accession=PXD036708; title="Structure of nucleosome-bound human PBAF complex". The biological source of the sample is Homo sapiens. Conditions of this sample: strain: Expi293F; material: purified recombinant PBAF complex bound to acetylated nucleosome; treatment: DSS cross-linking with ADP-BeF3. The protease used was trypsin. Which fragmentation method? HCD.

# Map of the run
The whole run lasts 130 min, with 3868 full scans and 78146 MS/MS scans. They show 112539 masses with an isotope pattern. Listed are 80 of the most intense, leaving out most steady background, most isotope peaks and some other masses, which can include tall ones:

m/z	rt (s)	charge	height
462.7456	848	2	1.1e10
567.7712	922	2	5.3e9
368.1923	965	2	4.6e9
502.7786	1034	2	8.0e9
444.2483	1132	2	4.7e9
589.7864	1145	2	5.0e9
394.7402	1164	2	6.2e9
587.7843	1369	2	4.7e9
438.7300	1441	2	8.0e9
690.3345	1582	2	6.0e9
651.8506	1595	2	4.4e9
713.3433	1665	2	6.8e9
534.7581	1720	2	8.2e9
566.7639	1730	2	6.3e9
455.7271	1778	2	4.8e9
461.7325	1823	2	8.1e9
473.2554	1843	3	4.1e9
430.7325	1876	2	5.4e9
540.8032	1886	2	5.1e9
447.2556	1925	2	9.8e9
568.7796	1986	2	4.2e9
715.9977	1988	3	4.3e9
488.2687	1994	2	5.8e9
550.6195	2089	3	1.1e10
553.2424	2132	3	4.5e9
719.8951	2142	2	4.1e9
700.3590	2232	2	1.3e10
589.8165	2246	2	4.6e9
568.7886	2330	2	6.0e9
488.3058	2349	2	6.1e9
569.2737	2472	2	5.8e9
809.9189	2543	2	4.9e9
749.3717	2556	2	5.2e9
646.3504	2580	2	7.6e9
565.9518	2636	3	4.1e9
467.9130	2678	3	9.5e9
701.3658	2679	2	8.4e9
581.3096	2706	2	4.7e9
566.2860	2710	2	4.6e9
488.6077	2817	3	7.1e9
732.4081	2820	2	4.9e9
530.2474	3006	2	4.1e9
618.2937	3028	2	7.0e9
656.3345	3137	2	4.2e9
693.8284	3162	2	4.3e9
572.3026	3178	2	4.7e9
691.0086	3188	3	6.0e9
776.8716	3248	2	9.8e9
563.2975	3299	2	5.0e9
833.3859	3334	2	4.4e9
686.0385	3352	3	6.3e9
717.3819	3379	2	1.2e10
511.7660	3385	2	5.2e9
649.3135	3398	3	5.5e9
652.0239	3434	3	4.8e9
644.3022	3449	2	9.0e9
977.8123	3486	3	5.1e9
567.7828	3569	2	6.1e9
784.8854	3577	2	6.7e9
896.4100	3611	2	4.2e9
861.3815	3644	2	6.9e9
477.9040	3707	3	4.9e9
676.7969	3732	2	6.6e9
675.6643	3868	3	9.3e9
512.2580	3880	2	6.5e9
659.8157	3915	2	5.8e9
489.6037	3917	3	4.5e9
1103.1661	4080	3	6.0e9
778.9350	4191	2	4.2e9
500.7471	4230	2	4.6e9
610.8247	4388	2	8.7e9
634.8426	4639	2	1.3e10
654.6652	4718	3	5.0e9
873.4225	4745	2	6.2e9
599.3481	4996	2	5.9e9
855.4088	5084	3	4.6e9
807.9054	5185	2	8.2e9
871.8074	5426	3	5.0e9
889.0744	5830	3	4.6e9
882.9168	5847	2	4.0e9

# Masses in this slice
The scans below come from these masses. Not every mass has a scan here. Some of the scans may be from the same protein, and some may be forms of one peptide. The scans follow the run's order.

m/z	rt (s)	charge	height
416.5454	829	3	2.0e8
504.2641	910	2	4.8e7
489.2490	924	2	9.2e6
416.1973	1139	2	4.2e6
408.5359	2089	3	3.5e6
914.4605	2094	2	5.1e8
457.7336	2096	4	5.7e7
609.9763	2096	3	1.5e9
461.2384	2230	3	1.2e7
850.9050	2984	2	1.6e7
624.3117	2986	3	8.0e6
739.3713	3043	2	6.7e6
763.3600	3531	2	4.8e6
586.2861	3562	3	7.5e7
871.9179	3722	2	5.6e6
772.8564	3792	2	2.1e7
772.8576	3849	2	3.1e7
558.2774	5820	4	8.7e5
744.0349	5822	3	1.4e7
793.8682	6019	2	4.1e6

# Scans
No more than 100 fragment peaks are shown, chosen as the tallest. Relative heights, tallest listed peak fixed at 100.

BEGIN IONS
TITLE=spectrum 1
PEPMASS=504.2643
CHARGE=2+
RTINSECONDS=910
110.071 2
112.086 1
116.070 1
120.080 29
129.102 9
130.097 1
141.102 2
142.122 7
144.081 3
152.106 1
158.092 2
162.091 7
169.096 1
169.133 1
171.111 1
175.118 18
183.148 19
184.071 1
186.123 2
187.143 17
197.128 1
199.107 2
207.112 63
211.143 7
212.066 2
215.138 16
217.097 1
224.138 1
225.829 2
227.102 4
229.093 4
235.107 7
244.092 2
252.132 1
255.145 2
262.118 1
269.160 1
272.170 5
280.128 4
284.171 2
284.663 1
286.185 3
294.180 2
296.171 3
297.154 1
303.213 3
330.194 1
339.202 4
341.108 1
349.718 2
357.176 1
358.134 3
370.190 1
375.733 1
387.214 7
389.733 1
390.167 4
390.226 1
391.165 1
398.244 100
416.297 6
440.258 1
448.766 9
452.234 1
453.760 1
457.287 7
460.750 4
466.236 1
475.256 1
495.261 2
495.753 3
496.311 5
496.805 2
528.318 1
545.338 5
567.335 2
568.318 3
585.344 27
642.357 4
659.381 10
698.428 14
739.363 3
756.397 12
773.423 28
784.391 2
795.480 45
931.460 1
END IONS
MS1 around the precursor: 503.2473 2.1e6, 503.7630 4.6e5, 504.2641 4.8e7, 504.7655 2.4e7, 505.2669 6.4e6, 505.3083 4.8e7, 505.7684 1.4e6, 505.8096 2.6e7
ID: SFNNELKR [99%]
Fragment annotation: [(207.112, "a2"), (120.080, "imm(F)"), (773.423, "y6"), (175.118, "y1"), (756.397, "y6-NH3"), (659.381, "y5"), (235.107, "b2"), (387.214, "y6^2"), (416.297, "y3"), (545.338, "y4"), (642.357, "y5-NH3"), (460.750, "y7^2"), (495.753, "precursor-NH3^2"), (358.134, "int(NNE)"), (286.185, "y2-NH3"), (303.213, "y2"), (158.092, "y1-NH3"), (495.261, "precursor-H2O^2"), (357.176, "int(NEL)"), (112.086, "imm(R-NH3)"), (330.194, "y5^2"), (452.234, "y7-NH3^2"), (217.097, "b2-H2O")]

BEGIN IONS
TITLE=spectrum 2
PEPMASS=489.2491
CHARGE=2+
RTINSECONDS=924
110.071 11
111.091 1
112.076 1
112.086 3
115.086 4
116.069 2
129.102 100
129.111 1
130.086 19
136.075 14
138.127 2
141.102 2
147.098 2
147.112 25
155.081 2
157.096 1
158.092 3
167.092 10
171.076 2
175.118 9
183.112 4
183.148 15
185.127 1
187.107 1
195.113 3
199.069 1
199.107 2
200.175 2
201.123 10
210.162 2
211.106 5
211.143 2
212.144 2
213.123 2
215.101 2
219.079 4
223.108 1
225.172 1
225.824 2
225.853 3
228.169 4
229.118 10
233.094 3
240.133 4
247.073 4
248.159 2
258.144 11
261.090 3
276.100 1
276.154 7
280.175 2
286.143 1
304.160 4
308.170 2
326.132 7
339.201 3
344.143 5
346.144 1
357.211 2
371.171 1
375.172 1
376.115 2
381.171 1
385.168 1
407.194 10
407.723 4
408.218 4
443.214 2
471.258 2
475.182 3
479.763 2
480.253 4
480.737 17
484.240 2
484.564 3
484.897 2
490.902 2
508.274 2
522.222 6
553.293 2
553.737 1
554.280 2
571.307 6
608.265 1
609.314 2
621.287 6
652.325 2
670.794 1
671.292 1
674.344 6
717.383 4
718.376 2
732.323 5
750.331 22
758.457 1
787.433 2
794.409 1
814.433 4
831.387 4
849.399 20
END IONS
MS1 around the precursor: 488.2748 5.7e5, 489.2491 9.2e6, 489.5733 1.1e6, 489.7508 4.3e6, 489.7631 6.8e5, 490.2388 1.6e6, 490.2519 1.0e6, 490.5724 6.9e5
ID: KVEVDMEK [99%]
Fragment annotation: [(129.102, "y1-H2O"), (147.112, "y1"), (750.331, "y6"), (849.399, "y7"), (130.086, "y1-NH3"), (480.737, "precursor-NH3^2"), (258.144, "y2-H2O"), (407.194, "y3"), (276.154, "y2"), (326.132, "int(EVD-H2O)"), (621.287, "y5"), (571.307, "b5"), (522.222, "y4"), (732.323, "y6-H2O"), (344.143, "int(EVD)"), (228.169, "b2"), (831.387, "b7"), (475.182, "int(EVDM)"), (339.201, "b3-H2O"), (211.143, "b2-NH3"), (376.115, "int(DME)"), (553.293, "b5-H2O"), (210.162, "b2-H2O"), (554.280, "b5-NH3"), (357.211, "b3"), (443.214, "int(VEVD)"), (200.175, "a2"), (346.144, "int(VDM)")]

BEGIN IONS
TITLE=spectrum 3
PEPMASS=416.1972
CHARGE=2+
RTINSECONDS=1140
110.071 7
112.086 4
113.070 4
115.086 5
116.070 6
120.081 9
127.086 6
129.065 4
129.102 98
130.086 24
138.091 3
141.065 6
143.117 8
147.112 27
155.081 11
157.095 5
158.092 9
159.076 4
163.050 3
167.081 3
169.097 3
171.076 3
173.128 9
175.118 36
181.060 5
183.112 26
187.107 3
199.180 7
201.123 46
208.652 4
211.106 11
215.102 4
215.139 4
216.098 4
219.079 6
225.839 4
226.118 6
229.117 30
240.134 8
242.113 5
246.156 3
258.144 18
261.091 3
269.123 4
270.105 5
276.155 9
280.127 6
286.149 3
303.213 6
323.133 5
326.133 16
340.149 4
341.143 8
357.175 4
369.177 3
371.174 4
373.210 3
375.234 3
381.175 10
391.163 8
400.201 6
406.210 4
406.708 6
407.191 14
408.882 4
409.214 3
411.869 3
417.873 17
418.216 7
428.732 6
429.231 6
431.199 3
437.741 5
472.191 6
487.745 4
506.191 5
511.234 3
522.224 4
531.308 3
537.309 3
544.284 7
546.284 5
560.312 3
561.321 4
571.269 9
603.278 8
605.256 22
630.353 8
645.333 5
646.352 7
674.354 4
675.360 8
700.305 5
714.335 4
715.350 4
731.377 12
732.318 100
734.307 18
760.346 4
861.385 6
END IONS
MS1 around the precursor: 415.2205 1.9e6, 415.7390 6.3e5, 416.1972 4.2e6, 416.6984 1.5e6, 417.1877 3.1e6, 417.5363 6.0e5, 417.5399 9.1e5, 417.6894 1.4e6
Against scan 2, the neutral mass is about 146.10 Da lighter. Shared peaks include that scan's y1, y2 and y3.
ID: VEVD[Dehydrated]MEK [75%]
Fragment annotation: [(732.318, "y6"), (129.102, "y1-H2O"), (201.123, "a2"), (229.117, "b2"), (147.112, "y1"), (130.086, "y1-NH3"), (258.144, "y2-H2O"), (326.133, "int(EVD[Dehydrated])"), (407.191, "y3"), (211.106, "b2-H2O"), (276.155, "y2"), (603.278, "y5")]

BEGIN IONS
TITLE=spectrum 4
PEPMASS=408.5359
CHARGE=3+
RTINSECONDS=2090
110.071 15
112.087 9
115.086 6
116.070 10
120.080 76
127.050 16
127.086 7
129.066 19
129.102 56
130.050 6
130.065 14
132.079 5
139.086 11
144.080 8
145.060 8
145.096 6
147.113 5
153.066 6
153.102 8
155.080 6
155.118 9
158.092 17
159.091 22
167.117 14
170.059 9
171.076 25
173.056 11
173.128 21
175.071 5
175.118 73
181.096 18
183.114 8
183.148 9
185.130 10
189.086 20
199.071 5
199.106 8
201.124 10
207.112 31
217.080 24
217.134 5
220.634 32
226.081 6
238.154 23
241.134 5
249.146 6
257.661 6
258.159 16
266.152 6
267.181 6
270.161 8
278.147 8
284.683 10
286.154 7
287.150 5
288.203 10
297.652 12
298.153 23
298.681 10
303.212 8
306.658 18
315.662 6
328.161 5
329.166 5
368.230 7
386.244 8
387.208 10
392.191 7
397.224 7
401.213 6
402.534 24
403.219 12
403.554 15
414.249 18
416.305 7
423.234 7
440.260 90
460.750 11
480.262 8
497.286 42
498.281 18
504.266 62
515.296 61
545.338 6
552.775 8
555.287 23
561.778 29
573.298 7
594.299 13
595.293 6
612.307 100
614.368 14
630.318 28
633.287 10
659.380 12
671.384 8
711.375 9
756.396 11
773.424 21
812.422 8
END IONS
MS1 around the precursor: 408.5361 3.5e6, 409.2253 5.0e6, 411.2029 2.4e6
Against scan 1, this peptide measures about 216.07 Da heavier. The peaks in common include that scan's y1, y2, y4, y5, y6 and y7^2.
ID: TDSFNNELKR [99%]
Fragment annotation: [(120.080, "imm(F)"), (175.118, "y1"), (504.266, "y8^2"), (561.778, "y9^2"), (402.534, "precursor-H2O^3"), (217.080, "b2"), (773.424, "y6"), (189.086, "a2"), (158.092, "y1-NH3"), (659.380, "y5"), (460.750, "y7^2"), (756.396, "y6-NH3"), (112.087, "imm(R-NH3)"), (552.775, "y9-H2O^2"), (303.212, "y2"), (545.338, "y4"), (199.071, "b2-H2O")]

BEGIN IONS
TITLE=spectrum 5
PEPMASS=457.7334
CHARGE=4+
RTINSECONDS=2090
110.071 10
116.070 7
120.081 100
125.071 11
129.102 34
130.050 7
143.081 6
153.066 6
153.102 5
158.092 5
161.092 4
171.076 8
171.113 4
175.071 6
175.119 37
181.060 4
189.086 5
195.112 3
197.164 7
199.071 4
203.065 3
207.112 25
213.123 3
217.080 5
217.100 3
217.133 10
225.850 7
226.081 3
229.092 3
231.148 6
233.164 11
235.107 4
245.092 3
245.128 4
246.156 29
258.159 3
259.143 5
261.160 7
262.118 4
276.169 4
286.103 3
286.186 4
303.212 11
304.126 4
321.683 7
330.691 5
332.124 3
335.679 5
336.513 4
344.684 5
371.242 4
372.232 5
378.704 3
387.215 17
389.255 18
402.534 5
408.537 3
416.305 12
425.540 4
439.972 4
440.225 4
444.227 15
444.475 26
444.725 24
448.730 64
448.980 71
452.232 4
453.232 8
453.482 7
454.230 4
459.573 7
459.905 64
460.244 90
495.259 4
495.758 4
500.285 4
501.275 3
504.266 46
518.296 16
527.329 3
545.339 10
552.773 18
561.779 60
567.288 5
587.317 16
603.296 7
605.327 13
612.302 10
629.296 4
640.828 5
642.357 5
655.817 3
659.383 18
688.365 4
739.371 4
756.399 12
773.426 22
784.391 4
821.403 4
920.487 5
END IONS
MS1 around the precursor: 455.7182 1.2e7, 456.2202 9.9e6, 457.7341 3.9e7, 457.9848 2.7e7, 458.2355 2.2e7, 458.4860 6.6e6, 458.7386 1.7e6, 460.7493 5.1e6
Relative to scan 4, this peptide measures about 604.32 Da heavier. Recurring here: that scan's y1, y2, y4, y5, y6, y8^2 and y9^2. Moved by the same mass: scan 4's b2 to 821.403 (b7 here).
ID: KFLESTDSFNNELKR [99%]
Fragment annotation: [(120.081, "imm(F)"), (561.779, "y9^2"), (504.266, "y8^2"), (175.119, "y1"), (207.112, "int(SF-CO)"), (773.426, "y6"), (389.255, "b3"), (552.773, "y9-H2O^2"), (659.383, "y5"), (387.215, "y6^2"), (587.317, "b5-H2O"), (518.296, "b4"), (605.327, "b5"), (756.399, "y6-NH3"), (303.212, "y2"), (233.164, "int(FL-CO)"), (545.339, "y4"), (612.302, "y10^2"), (453.232, "precursor-H2O^4"), (171.076, "int(ST-H2O)"), (603.296, "y10-H2O^2"), (453.482, "precursor-NH3^4"), (321.683, "y5-NH3^2"), (261.160, "int(FL)"), (175.071, "int(DS-CO)"), (344.684, "b6-H2O^2"), (920.487, "y7"), (158.092, "y1-NH3"), (217.080, "int(ES)"), (372.232, "b3-NH3"), (189.086, "int(ST)"), (259.143, "b2-NH3"), (642.357, "y5-NH3"), (235.107, "int(SF)"), (262.118, "int(FN)"), (286.186, "y2-NH3"), (495.758, "y8-NH3^2"), (371.242, "b3-H2O"), (276.169, "b2"), (495.259, "y8-H2O^2"), (161.092, "int(ST-CO)"), (336.513, "y8^3"), (199.071, "int(ES-H2O)"), (500.285, "b4-H2O"), (688.365, "b6-H2O"), (821.403, "b7"), (452.232, "y7-NH3^2"), (408.537, "y10^3"), (203.065, "int(DS)"), (378.704, "y6-NH3^2"), (655.817, "y11^2"), (501.275, "b4-NH3"), (229.092, "int(NN)"), (258.159, "b2-H2O"), (527.329, "y4-H2O")]

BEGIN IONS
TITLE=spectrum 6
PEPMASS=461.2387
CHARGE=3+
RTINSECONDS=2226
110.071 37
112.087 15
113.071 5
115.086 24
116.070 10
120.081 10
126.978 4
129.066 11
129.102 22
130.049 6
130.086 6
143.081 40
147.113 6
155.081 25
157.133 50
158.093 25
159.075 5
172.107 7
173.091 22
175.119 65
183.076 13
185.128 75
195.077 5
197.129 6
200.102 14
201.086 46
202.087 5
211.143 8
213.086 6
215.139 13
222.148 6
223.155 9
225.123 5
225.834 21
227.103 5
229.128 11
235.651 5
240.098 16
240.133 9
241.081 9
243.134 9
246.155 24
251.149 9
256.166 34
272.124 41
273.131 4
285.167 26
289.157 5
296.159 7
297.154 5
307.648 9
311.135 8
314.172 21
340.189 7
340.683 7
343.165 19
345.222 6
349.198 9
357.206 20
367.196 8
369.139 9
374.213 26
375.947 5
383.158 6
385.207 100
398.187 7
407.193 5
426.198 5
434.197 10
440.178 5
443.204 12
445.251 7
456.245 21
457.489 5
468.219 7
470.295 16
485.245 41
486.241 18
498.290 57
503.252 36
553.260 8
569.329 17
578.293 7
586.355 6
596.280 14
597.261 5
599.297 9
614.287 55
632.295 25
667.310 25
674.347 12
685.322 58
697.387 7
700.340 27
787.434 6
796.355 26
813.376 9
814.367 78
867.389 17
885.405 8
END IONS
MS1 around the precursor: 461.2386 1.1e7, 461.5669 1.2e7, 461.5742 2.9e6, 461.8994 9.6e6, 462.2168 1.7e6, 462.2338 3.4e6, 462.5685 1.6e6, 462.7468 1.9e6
ID: not identified

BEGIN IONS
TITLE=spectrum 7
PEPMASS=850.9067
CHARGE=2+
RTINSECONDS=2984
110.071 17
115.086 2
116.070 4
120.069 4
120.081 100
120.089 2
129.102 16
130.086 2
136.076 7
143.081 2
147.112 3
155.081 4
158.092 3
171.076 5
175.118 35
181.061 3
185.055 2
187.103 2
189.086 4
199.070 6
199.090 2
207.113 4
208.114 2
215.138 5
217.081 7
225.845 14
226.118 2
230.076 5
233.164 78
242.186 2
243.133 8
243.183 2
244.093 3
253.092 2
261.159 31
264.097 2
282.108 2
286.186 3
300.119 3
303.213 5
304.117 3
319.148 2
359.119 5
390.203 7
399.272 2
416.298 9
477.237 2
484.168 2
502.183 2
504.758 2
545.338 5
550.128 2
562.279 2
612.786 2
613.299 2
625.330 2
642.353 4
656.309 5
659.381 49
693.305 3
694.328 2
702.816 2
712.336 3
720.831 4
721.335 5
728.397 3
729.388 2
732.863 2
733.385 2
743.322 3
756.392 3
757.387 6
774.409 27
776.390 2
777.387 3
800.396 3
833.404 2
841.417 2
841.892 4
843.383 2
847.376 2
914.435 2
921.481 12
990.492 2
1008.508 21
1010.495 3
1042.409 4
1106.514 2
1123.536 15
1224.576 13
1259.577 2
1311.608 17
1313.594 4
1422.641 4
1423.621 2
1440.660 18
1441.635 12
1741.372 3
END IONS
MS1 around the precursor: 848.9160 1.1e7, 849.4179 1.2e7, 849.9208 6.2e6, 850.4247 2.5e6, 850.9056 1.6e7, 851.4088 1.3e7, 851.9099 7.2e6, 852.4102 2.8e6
Compared with scan 5, this peptide measures about 127.11 Da lighter. Shared peaks include scan 5's y1, y2, y4 and y5.
ID: FLESTDSFN[Deamidated]NELKR [99%]
Fragment annotation: [(120.081, "imm(F)"), (233.164, "a2"), (659.381, "y5"), (175.118, "y1"), (261.159, "b2"), (774.409, "y6"), (1008.508, "y8"), (1440.660, "y12"), (1311.608, "y11"), (1123.536, "y9"), (1224.576, "y10"), (921.481, "y7"), (416.298, "y3"), (243.133, "int(LE)"), (390.203, "b3"), (217.081, "int(ES)"), (199.070, "int(ES-H2O)"), (757.387, "y6-NH3"), (656.309, "y11^2"), (230.076, "int(N[Deamidated]N)"), (359.119, "int(N[Deamidated]NE)"), (545.338, "y4"), (215.138, "int(LE-CO)"), (721.335, "y12^2 iso1"), (303.213, "y2"), (171.076, "int(ST-H2O)"), (642.353, "y5-NH3"), (1422.641, "y12-H2O"), (841.892, "precursor-H2O^2"), (189.086, "int(ST)"), (720.831, "y12^2"), (158.092, "y1-NH3"), (286.186, "y2-NH3"), (244.093, "int(NE)"), (693.305, "b6"), (756.392, "y6-H2O"), (399.272, "y3-NH3"), (990.492, "y8-H2O"), (477.237, "b4"), (562.279, "y9^2"), (1106.514, "y9-NH3"), (1423.621, "y12-NH3"), (612.786, "y10^2"), (242.186, "int(LK)"), (504.758, "y8^2")]

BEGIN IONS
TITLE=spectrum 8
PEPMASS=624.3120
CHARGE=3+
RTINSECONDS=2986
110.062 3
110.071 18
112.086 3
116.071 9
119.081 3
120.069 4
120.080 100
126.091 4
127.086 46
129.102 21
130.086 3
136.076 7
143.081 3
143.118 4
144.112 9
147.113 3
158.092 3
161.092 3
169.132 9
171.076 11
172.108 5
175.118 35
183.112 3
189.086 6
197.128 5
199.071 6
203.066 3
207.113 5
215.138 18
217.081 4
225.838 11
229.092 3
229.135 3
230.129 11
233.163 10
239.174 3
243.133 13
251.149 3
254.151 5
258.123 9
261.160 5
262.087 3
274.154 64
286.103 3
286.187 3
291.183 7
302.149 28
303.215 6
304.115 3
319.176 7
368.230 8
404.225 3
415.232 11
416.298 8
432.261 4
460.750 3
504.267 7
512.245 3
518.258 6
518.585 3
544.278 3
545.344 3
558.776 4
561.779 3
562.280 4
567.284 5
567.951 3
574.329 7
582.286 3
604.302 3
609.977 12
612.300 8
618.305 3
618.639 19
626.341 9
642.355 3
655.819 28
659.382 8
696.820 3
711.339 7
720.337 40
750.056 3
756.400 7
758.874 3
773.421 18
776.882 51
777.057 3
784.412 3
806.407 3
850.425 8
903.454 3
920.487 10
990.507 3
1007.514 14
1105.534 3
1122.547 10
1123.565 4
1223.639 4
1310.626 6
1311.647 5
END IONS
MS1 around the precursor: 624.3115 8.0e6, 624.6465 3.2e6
Relative to scan 5, this peptide measures about 43.01 Da heavier. Shared peaks include scan 5's y4, y5, y6, y7, y8^2, y9^2, y10^2 and y11^2. Moved by the same mass: scan 5's b2 to 319.176, b3 to 432.261.
ID: [Carbamyl]-KFLESTDSFNNELKR [70%]; else K[Carbamyl]FLESTDSFNNELKR [15%]
These differ only in where the modification sits.
Fragment annotation (top candidate): [(120.080, "imm(F)"), (776.882, "y13^2"), (720.337, "y12^2"), (175.118, "y1"), (302.149, "b2-NH3"), (655.819, "y11^2"), (618.639, "precursor-NH3^3"), (773.421, "y6"), (215.138, "int(LE-CO)"), (1007.514, "y8"), (243.133, "int(LE)"), (415.232, "b3-NH3"), (171.076, "int(ST-H2O)"), (233.163, "int(FL-CO)"), (1122.547, "y9"), (920.487, "y7"), (144.112, "a1"), (659.382, "y5"), (612.300, "y10^2"), (850.425, "y14^2"), (416.298, "y3"), (319.176, "b2"), (291.183, "a2"), (504.267, "y8^2"), (756.400, "y6-NH3"), (711.339, "y12-H2O^2"), (1310.626, "y11"), (303.215, "y2"), (189.086, "int(ST)"), (518.258, "y13^3"), (199.071, "int(ES-H2O)"), (172.108, "b1"), (567.284, "y14^3"), (261.160, "int(FL)"), (217.081, "int(ES)"), (562.280, "y9^2 iso1"), (432.261, "b3"), (618.305, "precursor-H2O^3"), (112.086, "imm(R-NH3)"), (1105.534, "y9-NH3"), (229.092, "int(NN)"), (642.355, "y5-NH3"), (286.187, "y2-NH3"), (203.066, "int(DS)"), (561.779, "y9^2"), (544.278, "b4-NH3"), (161.092, "int(ST-CO)"), (460.750, "y7^2"), (286.103, "int(STD-H2O)"), (158.092, "y1-NH3"), (903.454, "y7-NH3"), (545.344, "y4"), (304.115, "int(STD)"), (990.507, "y8-NH3")]

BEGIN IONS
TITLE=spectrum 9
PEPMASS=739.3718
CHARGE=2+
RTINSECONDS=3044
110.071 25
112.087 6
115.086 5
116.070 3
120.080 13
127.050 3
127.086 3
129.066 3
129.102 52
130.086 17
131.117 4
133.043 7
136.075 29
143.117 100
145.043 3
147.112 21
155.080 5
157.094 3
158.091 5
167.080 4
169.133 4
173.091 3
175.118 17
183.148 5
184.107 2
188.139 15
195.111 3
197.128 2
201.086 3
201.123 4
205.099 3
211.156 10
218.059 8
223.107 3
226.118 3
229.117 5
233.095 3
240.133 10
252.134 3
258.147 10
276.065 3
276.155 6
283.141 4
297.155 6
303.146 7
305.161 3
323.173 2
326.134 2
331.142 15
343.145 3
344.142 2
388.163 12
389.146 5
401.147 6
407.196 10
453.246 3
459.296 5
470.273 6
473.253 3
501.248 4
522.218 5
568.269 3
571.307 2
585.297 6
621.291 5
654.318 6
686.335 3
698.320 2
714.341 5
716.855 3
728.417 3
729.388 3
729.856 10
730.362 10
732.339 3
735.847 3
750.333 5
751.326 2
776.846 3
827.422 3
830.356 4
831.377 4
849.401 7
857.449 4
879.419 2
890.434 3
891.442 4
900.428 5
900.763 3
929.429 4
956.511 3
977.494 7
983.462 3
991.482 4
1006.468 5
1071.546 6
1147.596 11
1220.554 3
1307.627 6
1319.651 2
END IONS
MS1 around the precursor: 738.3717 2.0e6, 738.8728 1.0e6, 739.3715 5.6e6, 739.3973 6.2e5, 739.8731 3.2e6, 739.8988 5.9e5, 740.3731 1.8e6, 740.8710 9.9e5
Compared with scan 2, this peptide measures about 500.25 Da heavier. The peaks in common include scan 2's y1, y2, y3, y4, y5, y6 and y7. Moved by the same mass: that scan's b2 to 728.417 (b6 here), b3 to 857.449 (b7 here), b5 to 1071.546 (b9 here).
ID: [Carbamidomethyl]-LC[Carbamidomethyl]GLKVEVDMEK [90%]
Fragment annotation: [(143.117, "a1"), (129.102, "y1-H2O"), (147.112, "y1"), (130.086, "y1-NH3"), (331.142, "b2"), (388.163, "b3"), (1147.596, "y10"), (730.362, "precursor-H2O^2"), (407.196, "y3"), (258.147, "y2-H2O"), (133.043, "imm(C(cam))"), (303.146, "a2"), (849.401, "y7"), (977.494, "y8"), (1071.546, "b9"), (1307.627, "y11"), (654.318, "y11^2"), (276.155, "y2"), (522.218, "y4"), (750.333, "y6"), (621.291, "y5"), (501.248, "b4"), (857.449, "b7"), (473.253, "a4"), (728.417, "b6"), (956.511, "b8"), (344.142, "int(EVD)"), (326.134, "int(EVD-H2O)")]

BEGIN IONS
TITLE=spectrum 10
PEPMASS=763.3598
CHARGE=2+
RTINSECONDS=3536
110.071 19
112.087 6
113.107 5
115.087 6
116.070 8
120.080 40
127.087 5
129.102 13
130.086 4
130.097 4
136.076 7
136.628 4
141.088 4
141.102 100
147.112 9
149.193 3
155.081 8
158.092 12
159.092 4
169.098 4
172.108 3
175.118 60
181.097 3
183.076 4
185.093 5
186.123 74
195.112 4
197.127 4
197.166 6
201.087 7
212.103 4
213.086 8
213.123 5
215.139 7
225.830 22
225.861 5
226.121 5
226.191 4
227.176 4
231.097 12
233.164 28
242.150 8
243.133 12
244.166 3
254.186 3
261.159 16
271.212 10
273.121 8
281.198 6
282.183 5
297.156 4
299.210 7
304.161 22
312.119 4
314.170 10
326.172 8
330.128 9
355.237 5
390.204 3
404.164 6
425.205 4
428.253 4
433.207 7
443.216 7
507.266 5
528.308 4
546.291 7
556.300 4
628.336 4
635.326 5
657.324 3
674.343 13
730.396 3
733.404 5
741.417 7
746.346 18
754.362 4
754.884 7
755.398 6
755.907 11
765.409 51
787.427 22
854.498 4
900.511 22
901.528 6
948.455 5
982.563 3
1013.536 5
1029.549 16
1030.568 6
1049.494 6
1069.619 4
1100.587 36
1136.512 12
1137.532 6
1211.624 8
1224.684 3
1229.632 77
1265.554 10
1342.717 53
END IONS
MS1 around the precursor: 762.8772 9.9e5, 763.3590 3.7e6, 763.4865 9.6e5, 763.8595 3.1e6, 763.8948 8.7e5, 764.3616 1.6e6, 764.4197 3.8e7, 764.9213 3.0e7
ID: not identified

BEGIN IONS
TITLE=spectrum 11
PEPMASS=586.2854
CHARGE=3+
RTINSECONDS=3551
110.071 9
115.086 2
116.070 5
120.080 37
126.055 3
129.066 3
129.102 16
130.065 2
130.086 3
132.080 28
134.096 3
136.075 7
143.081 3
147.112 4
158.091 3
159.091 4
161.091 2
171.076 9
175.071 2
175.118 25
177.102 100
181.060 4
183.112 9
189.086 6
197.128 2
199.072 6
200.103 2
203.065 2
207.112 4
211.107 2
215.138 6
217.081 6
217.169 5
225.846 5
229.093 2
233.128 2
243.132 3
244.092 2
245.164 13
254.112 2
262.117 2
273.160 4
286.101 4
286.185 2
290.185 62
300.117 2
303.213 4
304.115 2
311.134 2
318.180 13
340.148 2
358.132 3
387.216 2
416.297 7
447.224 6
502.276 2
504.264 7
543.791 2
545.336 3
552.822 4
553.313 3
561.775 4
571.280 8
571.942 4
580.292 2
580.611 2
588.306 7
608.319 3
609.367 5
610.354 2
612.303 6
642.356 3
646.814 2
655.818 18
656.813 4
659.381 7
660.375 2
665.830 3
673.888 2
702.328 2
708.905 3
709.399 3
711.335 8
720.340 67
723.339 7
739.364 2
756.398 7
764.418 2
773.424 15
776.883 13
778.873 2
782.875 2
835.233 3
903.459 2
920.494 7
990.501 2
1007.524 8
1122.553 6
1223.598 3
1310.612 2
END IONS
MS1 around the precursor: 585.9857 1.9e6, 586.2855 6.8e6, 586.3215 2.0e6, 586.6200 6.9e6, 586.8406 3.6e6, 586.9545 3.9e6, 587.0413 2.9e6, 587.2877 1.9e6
Relative to scan 7, the neutral mass is about 56.04 Da heavier. Recurring here: that scan's y1, y2, y3, y4 and y5.
ID: [Carbamidomethyl]-FLESTDSFNNELKR [85%]
Fragment annotation: [(177.102, "a1"), (720.340, "y12^2"), (290.185, "a2"), (120.080, "imm(F)"), (175.118, "y1"), (655.818, "y11^2"), (773.424, "y6"), (318.180, "b2"), (776.883, "y13^2"), (171.076, "int(ST-H2O)"), (711.335, "y12-H2O^2"), (1007.524, "y8"), (659.381, "y5"), (504.264, "y8^2"), (756.398, "y6-NH3"), (920.494, "y7"), (416.297, "y3"), (1122.553, "y9"), (217.081, "int(ES)"), (447.224, "b3"), (189.086, "int(ST)"), (199.072, "int(ES-H2O)"), (215.138, "int(LE-CO)"), (612.303, "y10^2"), (303.213, "y2"), (286.101, "int(STD-H2O)"), (561.775, "y9^2"), (243.132, "int(LE)"), (158.091, "y1-NH3"), (545.336, "y4"), (358.132, "int(NNE)"), (1223.598, "y10"), (642.356, "y5-NH3"), (286.185, "y2-NH3"), (203.065, "int(DS)"), (580.611, "precursor-NH3^3"), (903.459, "y7-NH3"), (161.091, "int(ST-CO)"), (304.115, "int(STD)"), (262.117, "int(FN)"), (990.501, "y8-NH3"), (244.092, "int(NE)"), (229.093, "int(NN)"), (387.216, "y6^2"), (175.071, "int(DS-CO)"), (646.814, "y11-H2O^2")]

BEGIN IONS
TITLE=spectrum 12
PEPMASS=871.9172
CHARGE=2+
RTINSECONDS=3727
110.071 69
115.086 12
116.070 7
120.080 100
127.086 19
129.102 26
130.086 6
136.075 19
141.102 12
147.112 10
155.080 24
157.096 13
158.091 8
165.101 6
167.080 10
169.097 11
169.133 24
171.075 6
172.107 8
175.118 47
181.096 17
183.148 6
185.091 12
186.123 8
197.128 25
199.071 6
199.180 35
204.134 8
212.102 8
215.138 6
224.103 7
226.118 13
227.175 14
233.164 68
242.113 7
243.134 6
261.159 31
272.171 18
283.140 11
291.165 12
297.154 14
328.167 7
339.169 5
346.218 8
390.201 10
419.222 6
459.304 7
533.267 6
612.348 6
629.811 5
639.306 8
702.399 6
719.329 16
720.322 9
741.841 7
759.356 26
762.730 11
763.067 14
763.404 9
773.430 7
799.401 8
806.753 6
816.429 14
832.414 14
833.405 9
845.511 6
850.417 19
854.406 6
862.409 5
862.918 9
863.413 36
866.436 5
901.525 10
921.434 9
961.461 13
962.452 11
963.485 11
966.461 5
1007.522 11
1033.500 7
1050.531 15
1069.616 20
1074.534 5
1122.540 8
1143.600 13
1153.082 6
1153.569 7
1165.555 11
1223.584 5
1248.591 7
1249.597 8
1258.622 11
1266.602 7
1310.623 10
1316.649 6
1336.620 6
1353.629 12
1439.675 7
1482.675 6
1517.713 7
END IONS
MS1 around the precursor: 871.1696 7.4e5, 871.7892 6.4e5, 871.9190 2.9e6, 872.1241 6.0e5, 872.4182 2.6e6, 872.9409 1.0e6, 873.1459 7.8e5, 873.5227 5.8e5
Relative to scan 7, this peptide measures about 42.02 Da heavier. Recurring here: that scan's b2, b3 and y1. Moved by the same mass: scan 7's y6 to 816.429, y8 to 1050.531, y9 to 1165.555, y10 to 1266.602, y11 to 1353.629.
ID: FLESTDSFNNELK[Carbamyl]R [90%]
Fragment annotation: [(120.080, "imm(F)"), (233.164, "a2"), (175.118, "y1"), (261.159, "b2"), (1050.531, "y8"), (816.429, "y6"), (1353.629, "y11"), (1165.555, "y9"), (390.201, "b3"), (862.918, "precursor-H2O^2"), (346.218, "y2"), (1249.597, "y10-H2O iso1"), (158.091, "y1-NH3"), (799.401, "y6-NH3"), (1248.591, "y10-H2O"), (1033.500, "y8-NH3"), (459.304, "y3"), (741.841, "y12^2"), (1266.602, "y10"), (1482.675, "y12")]

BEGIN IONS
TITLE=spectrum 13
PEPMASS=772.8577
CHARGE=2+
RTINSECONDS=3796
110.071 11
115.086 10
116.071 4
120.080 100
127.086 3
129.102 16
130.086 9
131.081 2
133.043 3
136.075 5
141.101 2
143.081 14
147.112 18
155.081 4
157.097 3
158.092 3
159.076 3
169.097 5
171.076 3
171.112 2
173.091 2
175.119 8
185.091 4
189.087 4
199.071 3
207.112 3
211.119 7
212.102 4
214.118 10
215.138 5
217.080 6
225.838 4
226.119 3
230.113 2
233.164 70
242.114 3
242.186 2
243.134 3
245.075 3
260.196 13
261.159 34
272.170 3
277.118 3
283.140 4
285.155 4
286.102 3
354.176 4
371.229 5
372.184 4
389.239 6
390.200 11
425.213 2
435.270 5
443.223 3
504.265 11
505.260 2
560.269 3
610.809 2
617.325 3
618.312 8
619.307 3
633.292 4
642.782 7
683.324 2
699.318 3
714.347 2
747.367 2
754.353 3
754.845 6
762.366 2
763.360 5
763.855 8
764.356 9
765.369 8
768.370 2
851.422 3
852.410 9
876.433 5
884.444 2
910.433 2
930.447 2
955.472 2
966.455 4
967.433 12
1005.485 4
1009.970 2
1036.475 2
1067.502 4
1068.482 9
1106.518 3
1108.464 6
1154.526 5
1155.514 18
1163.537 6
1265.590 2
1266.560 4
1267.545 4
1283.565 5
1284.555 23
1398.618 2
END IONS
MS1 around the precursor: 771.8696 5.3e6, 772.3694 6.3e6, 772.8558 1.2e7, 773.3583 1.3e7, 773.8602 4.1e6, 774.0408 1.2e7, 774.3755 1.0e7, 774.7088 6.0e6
Against scan 7, the neutral mass is about 156.10 Da lighter. Shared peaks include scan 7's b2 and b3. Moved by the same mass: that scan's y2 to 147.112 (y1 here), y3 to 260.196 (y2 here), y4 to 389.239 (y3 here), y6 to 618.312 (y5 here), y7 to 765.369 (y6 here).
ID: FLESTDSFNN[Deamidated]ELK [98%]
Fragment annotation: [(120.080, "imm(F)"), (233.164, "a2"), (261.159, "b2"), (1284.555, "y11"), (147.112, "y1"), (1155.514, "y10"), (129.102, "y1-H2O"), (260.196, "y2"), (967.433, "y8"), (390.200, "b3"), (504.265, "y4"), (130.086, "y1-NH3"), (1068.482, "y9"), (764.356, "precursor-H2O^2 iso1"), (852.410, "y7"), (763.855, "precursor-H2O^2"), (765.369, "y6"), (618.312, "y5"), (642.782, "y11^2"), (389.239, "y3"), (217.080, "int(ES)"), (215.138, "int(LE-CO)"), (371.229, "y3-H2O"), (189.087, "int(ST)"), (699.318, "y12^2"), (199.071, "int(ES-H2O)"), (171.076, "int(ST-H2O)"), (243.134, "int(LE)"), (245.075, "int(N[Deamidated]E)"), (560.269, "b5-H2O"), (242.186, "y2-H2O"), (747.367, "y6-H2O")]

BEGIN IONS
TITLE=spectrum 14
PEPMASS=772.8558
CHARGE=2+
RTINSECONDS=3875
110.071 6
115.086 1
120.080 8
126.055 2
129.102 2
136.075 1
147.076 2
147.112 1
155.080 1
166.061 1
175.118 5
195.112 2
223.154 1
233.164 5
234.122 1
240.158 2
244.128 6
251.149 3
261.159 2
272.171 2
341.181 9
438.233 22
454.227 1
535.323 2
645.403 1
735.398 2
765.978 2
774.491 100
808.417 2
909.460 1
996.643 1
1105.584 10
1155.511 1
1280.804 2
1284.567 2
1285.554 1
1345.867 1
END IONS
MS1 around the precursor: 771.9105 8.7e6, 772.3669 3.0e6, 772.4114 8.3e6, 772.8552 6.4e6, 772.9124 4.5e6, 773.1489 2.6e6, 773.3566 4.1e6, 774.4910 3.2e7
ID: FLESTDSFNN[Deamidated]ELK [30%]; else FLESTDSFN[Deamidated]NELK [25%]
These differ only in where the modification sits.
Fragment annotation (top candidate): [(120.080, "imm(F)"), (233.164, "a2"), (261.159, "b2"), (129.102, "y1-H2O"), (1284.567, "y11"), (1155.511, "y10"), (147.112, "y1")]

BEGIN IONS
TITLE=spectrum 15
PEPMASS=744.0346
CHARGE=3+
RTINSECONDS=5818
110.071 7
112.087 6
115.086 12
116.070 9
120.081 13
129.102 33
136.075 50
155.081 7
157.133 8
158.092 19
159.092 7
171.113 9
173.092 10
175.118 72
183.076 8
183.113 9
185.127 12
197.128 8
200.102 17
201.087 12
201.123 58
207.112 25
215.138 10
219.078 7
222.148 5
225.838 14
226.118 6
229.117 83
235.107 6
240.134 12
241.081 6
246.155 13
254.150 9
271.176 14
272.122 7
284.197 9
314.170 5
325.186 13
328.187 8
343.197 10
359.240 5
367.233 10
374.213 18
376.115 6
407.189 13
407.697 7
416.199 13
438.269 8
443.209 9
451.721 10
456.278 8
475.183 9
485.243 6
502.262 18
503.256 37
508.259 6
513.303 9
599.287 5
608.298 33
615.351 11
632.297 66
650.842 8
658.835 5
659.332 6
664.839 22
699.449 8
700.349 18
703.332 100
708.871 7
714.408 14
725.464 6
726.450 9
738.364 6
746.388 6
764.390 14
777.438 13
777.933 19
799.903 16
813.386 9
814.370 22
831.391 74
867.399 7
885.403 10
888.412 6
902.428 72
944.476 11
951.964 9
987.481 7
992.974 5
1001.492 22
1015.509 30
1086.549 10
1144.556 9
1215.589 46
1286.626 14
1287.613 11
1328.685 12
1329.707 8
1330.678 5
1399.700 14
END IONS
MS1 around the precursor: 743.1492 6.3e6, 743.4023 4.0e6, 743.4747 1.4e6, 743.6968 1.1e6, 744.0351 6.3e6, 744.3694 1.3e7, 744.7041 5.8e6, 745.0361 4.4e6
ID: VEVDMEKIAAEIAQAEEQAR [99%]
Fragment annotation: [(703.332, "y6"), (229.117, "b2"), (831.391, "b7"), (902.428, "y8"), (175.118, "y1"), (632.297, "y5"), (201.123, "a2"), (1215.589, "b11"), (503.256, "y4"), (608.298, "b11^2"), (1015.509, "b9"), (814.370, "b7-NH3"), (664.839, "b12^2"), (1001.492, "y18^2"), (158.092, "y1-NH3"), (700.349, "b13^2"), (374.213, "y3"), (200.102, "int(AQ)"), (799.903, "b15^2"), (764.390, "b14^2"), (1399.700, "b13"), (1286.626, "y12"), (416.199, "b7^2"), (246.155, "y2"), (407.189, "b7-H2O^2"), (201.087, "int(AE)"), (185.127, "int(IA)"), (1328.685, "b12"), (944.476, "b8"), (1086.549, "b10"), (173.092, "int(AE-CO)"), (451.721, "y8^2"), (885.403, "y8-NH3"), (813.386, "b7-H2O"), (475.183, "int(EVDM)"), (1144.556, "y10"), (443.209, "b4"), (951.964, "y17^2"), (183.076, "int(AE-H2O)"), (328.187, "b3"), (157.133, "int(IA-CO)"), (272.122, "int(AAE)"), (376.115, "int(DME)"), (738.364, "precursor-NH3^3"), (485.243, "y4-H2O"), (508.259, "b9^2"), (112.087, "imm(R-NH3)"), (992.974, "b18^2"), (599.287, "b11-H2O^2"), (314.170, "int(AEI)")]

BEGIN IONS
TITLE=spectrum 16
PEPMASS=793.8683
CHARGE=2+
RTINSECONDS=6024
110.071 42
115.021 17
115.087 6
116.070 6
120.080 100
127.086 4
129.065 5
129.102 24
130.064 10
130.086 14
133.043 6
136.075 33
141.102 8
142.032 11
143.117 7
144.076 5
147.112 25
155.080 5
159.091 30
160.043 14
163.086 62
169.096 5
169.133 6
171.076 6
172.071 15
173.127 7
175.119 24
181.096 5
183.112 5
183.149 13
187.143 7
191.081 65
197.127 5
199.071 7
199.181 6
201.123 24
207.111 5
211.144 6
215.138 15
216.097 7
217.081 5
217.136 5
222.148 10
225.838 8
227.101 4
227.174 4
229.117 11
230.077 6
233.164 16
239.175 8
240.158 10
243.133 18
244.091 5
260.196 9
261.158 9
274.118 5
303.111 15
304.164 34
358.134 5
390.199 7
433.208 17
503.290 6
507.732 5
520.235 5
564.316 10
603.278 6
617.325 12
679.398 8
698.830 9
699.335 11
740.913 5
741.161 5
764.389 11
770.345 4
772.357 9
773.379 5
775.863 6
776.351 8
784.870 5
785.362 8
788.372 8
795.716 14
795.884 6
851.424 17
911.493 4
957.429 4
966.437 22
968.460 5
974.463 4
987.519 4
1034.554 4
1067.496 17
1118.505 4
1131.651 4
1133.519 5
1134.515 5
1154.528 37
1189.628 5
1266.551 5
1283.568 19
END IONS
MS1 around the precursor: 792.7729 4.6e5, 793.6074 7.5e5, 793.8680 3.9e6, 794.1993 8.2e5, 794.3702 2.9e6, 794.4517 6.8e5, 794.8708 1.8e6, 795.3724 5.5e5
ID: [Carbamyl]-FLESTDSFNNELK [90%]
Fragment annotation: [(120.080, "imm(F)"), (191.081, "b1"), (163.086, "a1"), (1154.528, "y10"), (304.164, "b2"), (147.112, "y1"), (129.102, "y1-H2O"), (1283.568, "y11"), (243.133, "int(LE)"), (1067.496, "y9"), (433.208, "b3"), (851.424, "y7"), (215.138, "int(LE-CO)"), (130.086, "y1-NH3"), (617.325, "y5"), (699.335, "y12^2 iso1"), (764.389, "y6"), (260.196, "y2"), (698.830, "y12^2"), (785.362, "precursor-NH3^2"), (216.097, "int(NE-CO)"), (199.071, "int(ES-H2O)"), (603.278, "b5-H2O"), (784.870, "precursor-H2O^2"), (217.081, "int(ES)"), (520.235, "b4"), (1266.551, "y11-NH3"), (358.134, "int(NNE)"), (244.091, "int(NE)")]

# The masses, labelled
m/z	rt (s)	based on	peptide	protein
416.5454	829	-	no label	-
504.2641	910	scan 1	SFNNELKR	SMARCE1
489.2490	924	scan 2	KVEVDMEK	SMARCE1 (or a close relative)
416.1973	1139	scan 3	VEVD[Dehydrated]MEK (uncertain)	SMARCE1 (or a close relative), if the peptide is right
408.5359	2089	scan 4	TDSFNNELKR	SMARCE1
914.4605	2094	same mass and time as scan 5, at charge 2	KFLESTDSFNNELKR	SMARCE1
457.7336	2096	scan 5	KFLESTDSFNNELKR	SMARCE1
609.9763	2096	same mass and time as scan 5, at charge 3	KFLESTDSFNNELKR	SMARCE1
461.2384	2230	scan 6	no label	-
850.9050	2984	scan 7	FLESTDSFN[Deamidated]NELKR	SMARCE1
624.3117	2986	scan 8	[Carbamyl]-KFLESTDSFNNELKR (site uncertain)	SMARCE1
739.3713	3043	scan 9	[Carbamidomethyl]-LC[Carbamidomethyl]GLKVEVDMEK	SMARCE1
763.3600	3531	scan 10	no label	-
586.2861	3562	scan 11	[Carbamidomethyl]-FLESTDSFNNELKR	SMARCE1
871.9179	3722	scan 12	FLESTDSFNNELK[Carbamyl]R	SMARCE1
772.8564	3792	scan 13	FLESTDSFNN[Deamidated]ELK	SMARCE1
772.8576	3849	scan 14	FLESTDSFNN[Deamidated]ELK (only a guess)	SMARCE1, if the peptide is right
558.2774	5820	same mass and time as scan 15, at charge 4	VEVDMEKIAAEIAQAEEQAR	SMARCE1
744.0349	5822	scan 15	VEVDMEKIAAEIAQAEEQAR	SMARCE1
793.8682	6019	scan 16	[Carbamyl]-FLESTDSFNNELK	SMARCE1

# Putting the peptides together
- Scans 1, 2, 4, 5, 7, 8, 9, 11, 12, 13, 15 and 16: 8 peptides of SWI/SNF-related matrix-associated actin-dependent regulator of chromatin subfamily E member 1 (SMARCE1, Q969G3). These scans cover residues 258-297 of its 411 residues. 1 of the peptides could also come from a close relative. Scans 3 and 14 may belong here too.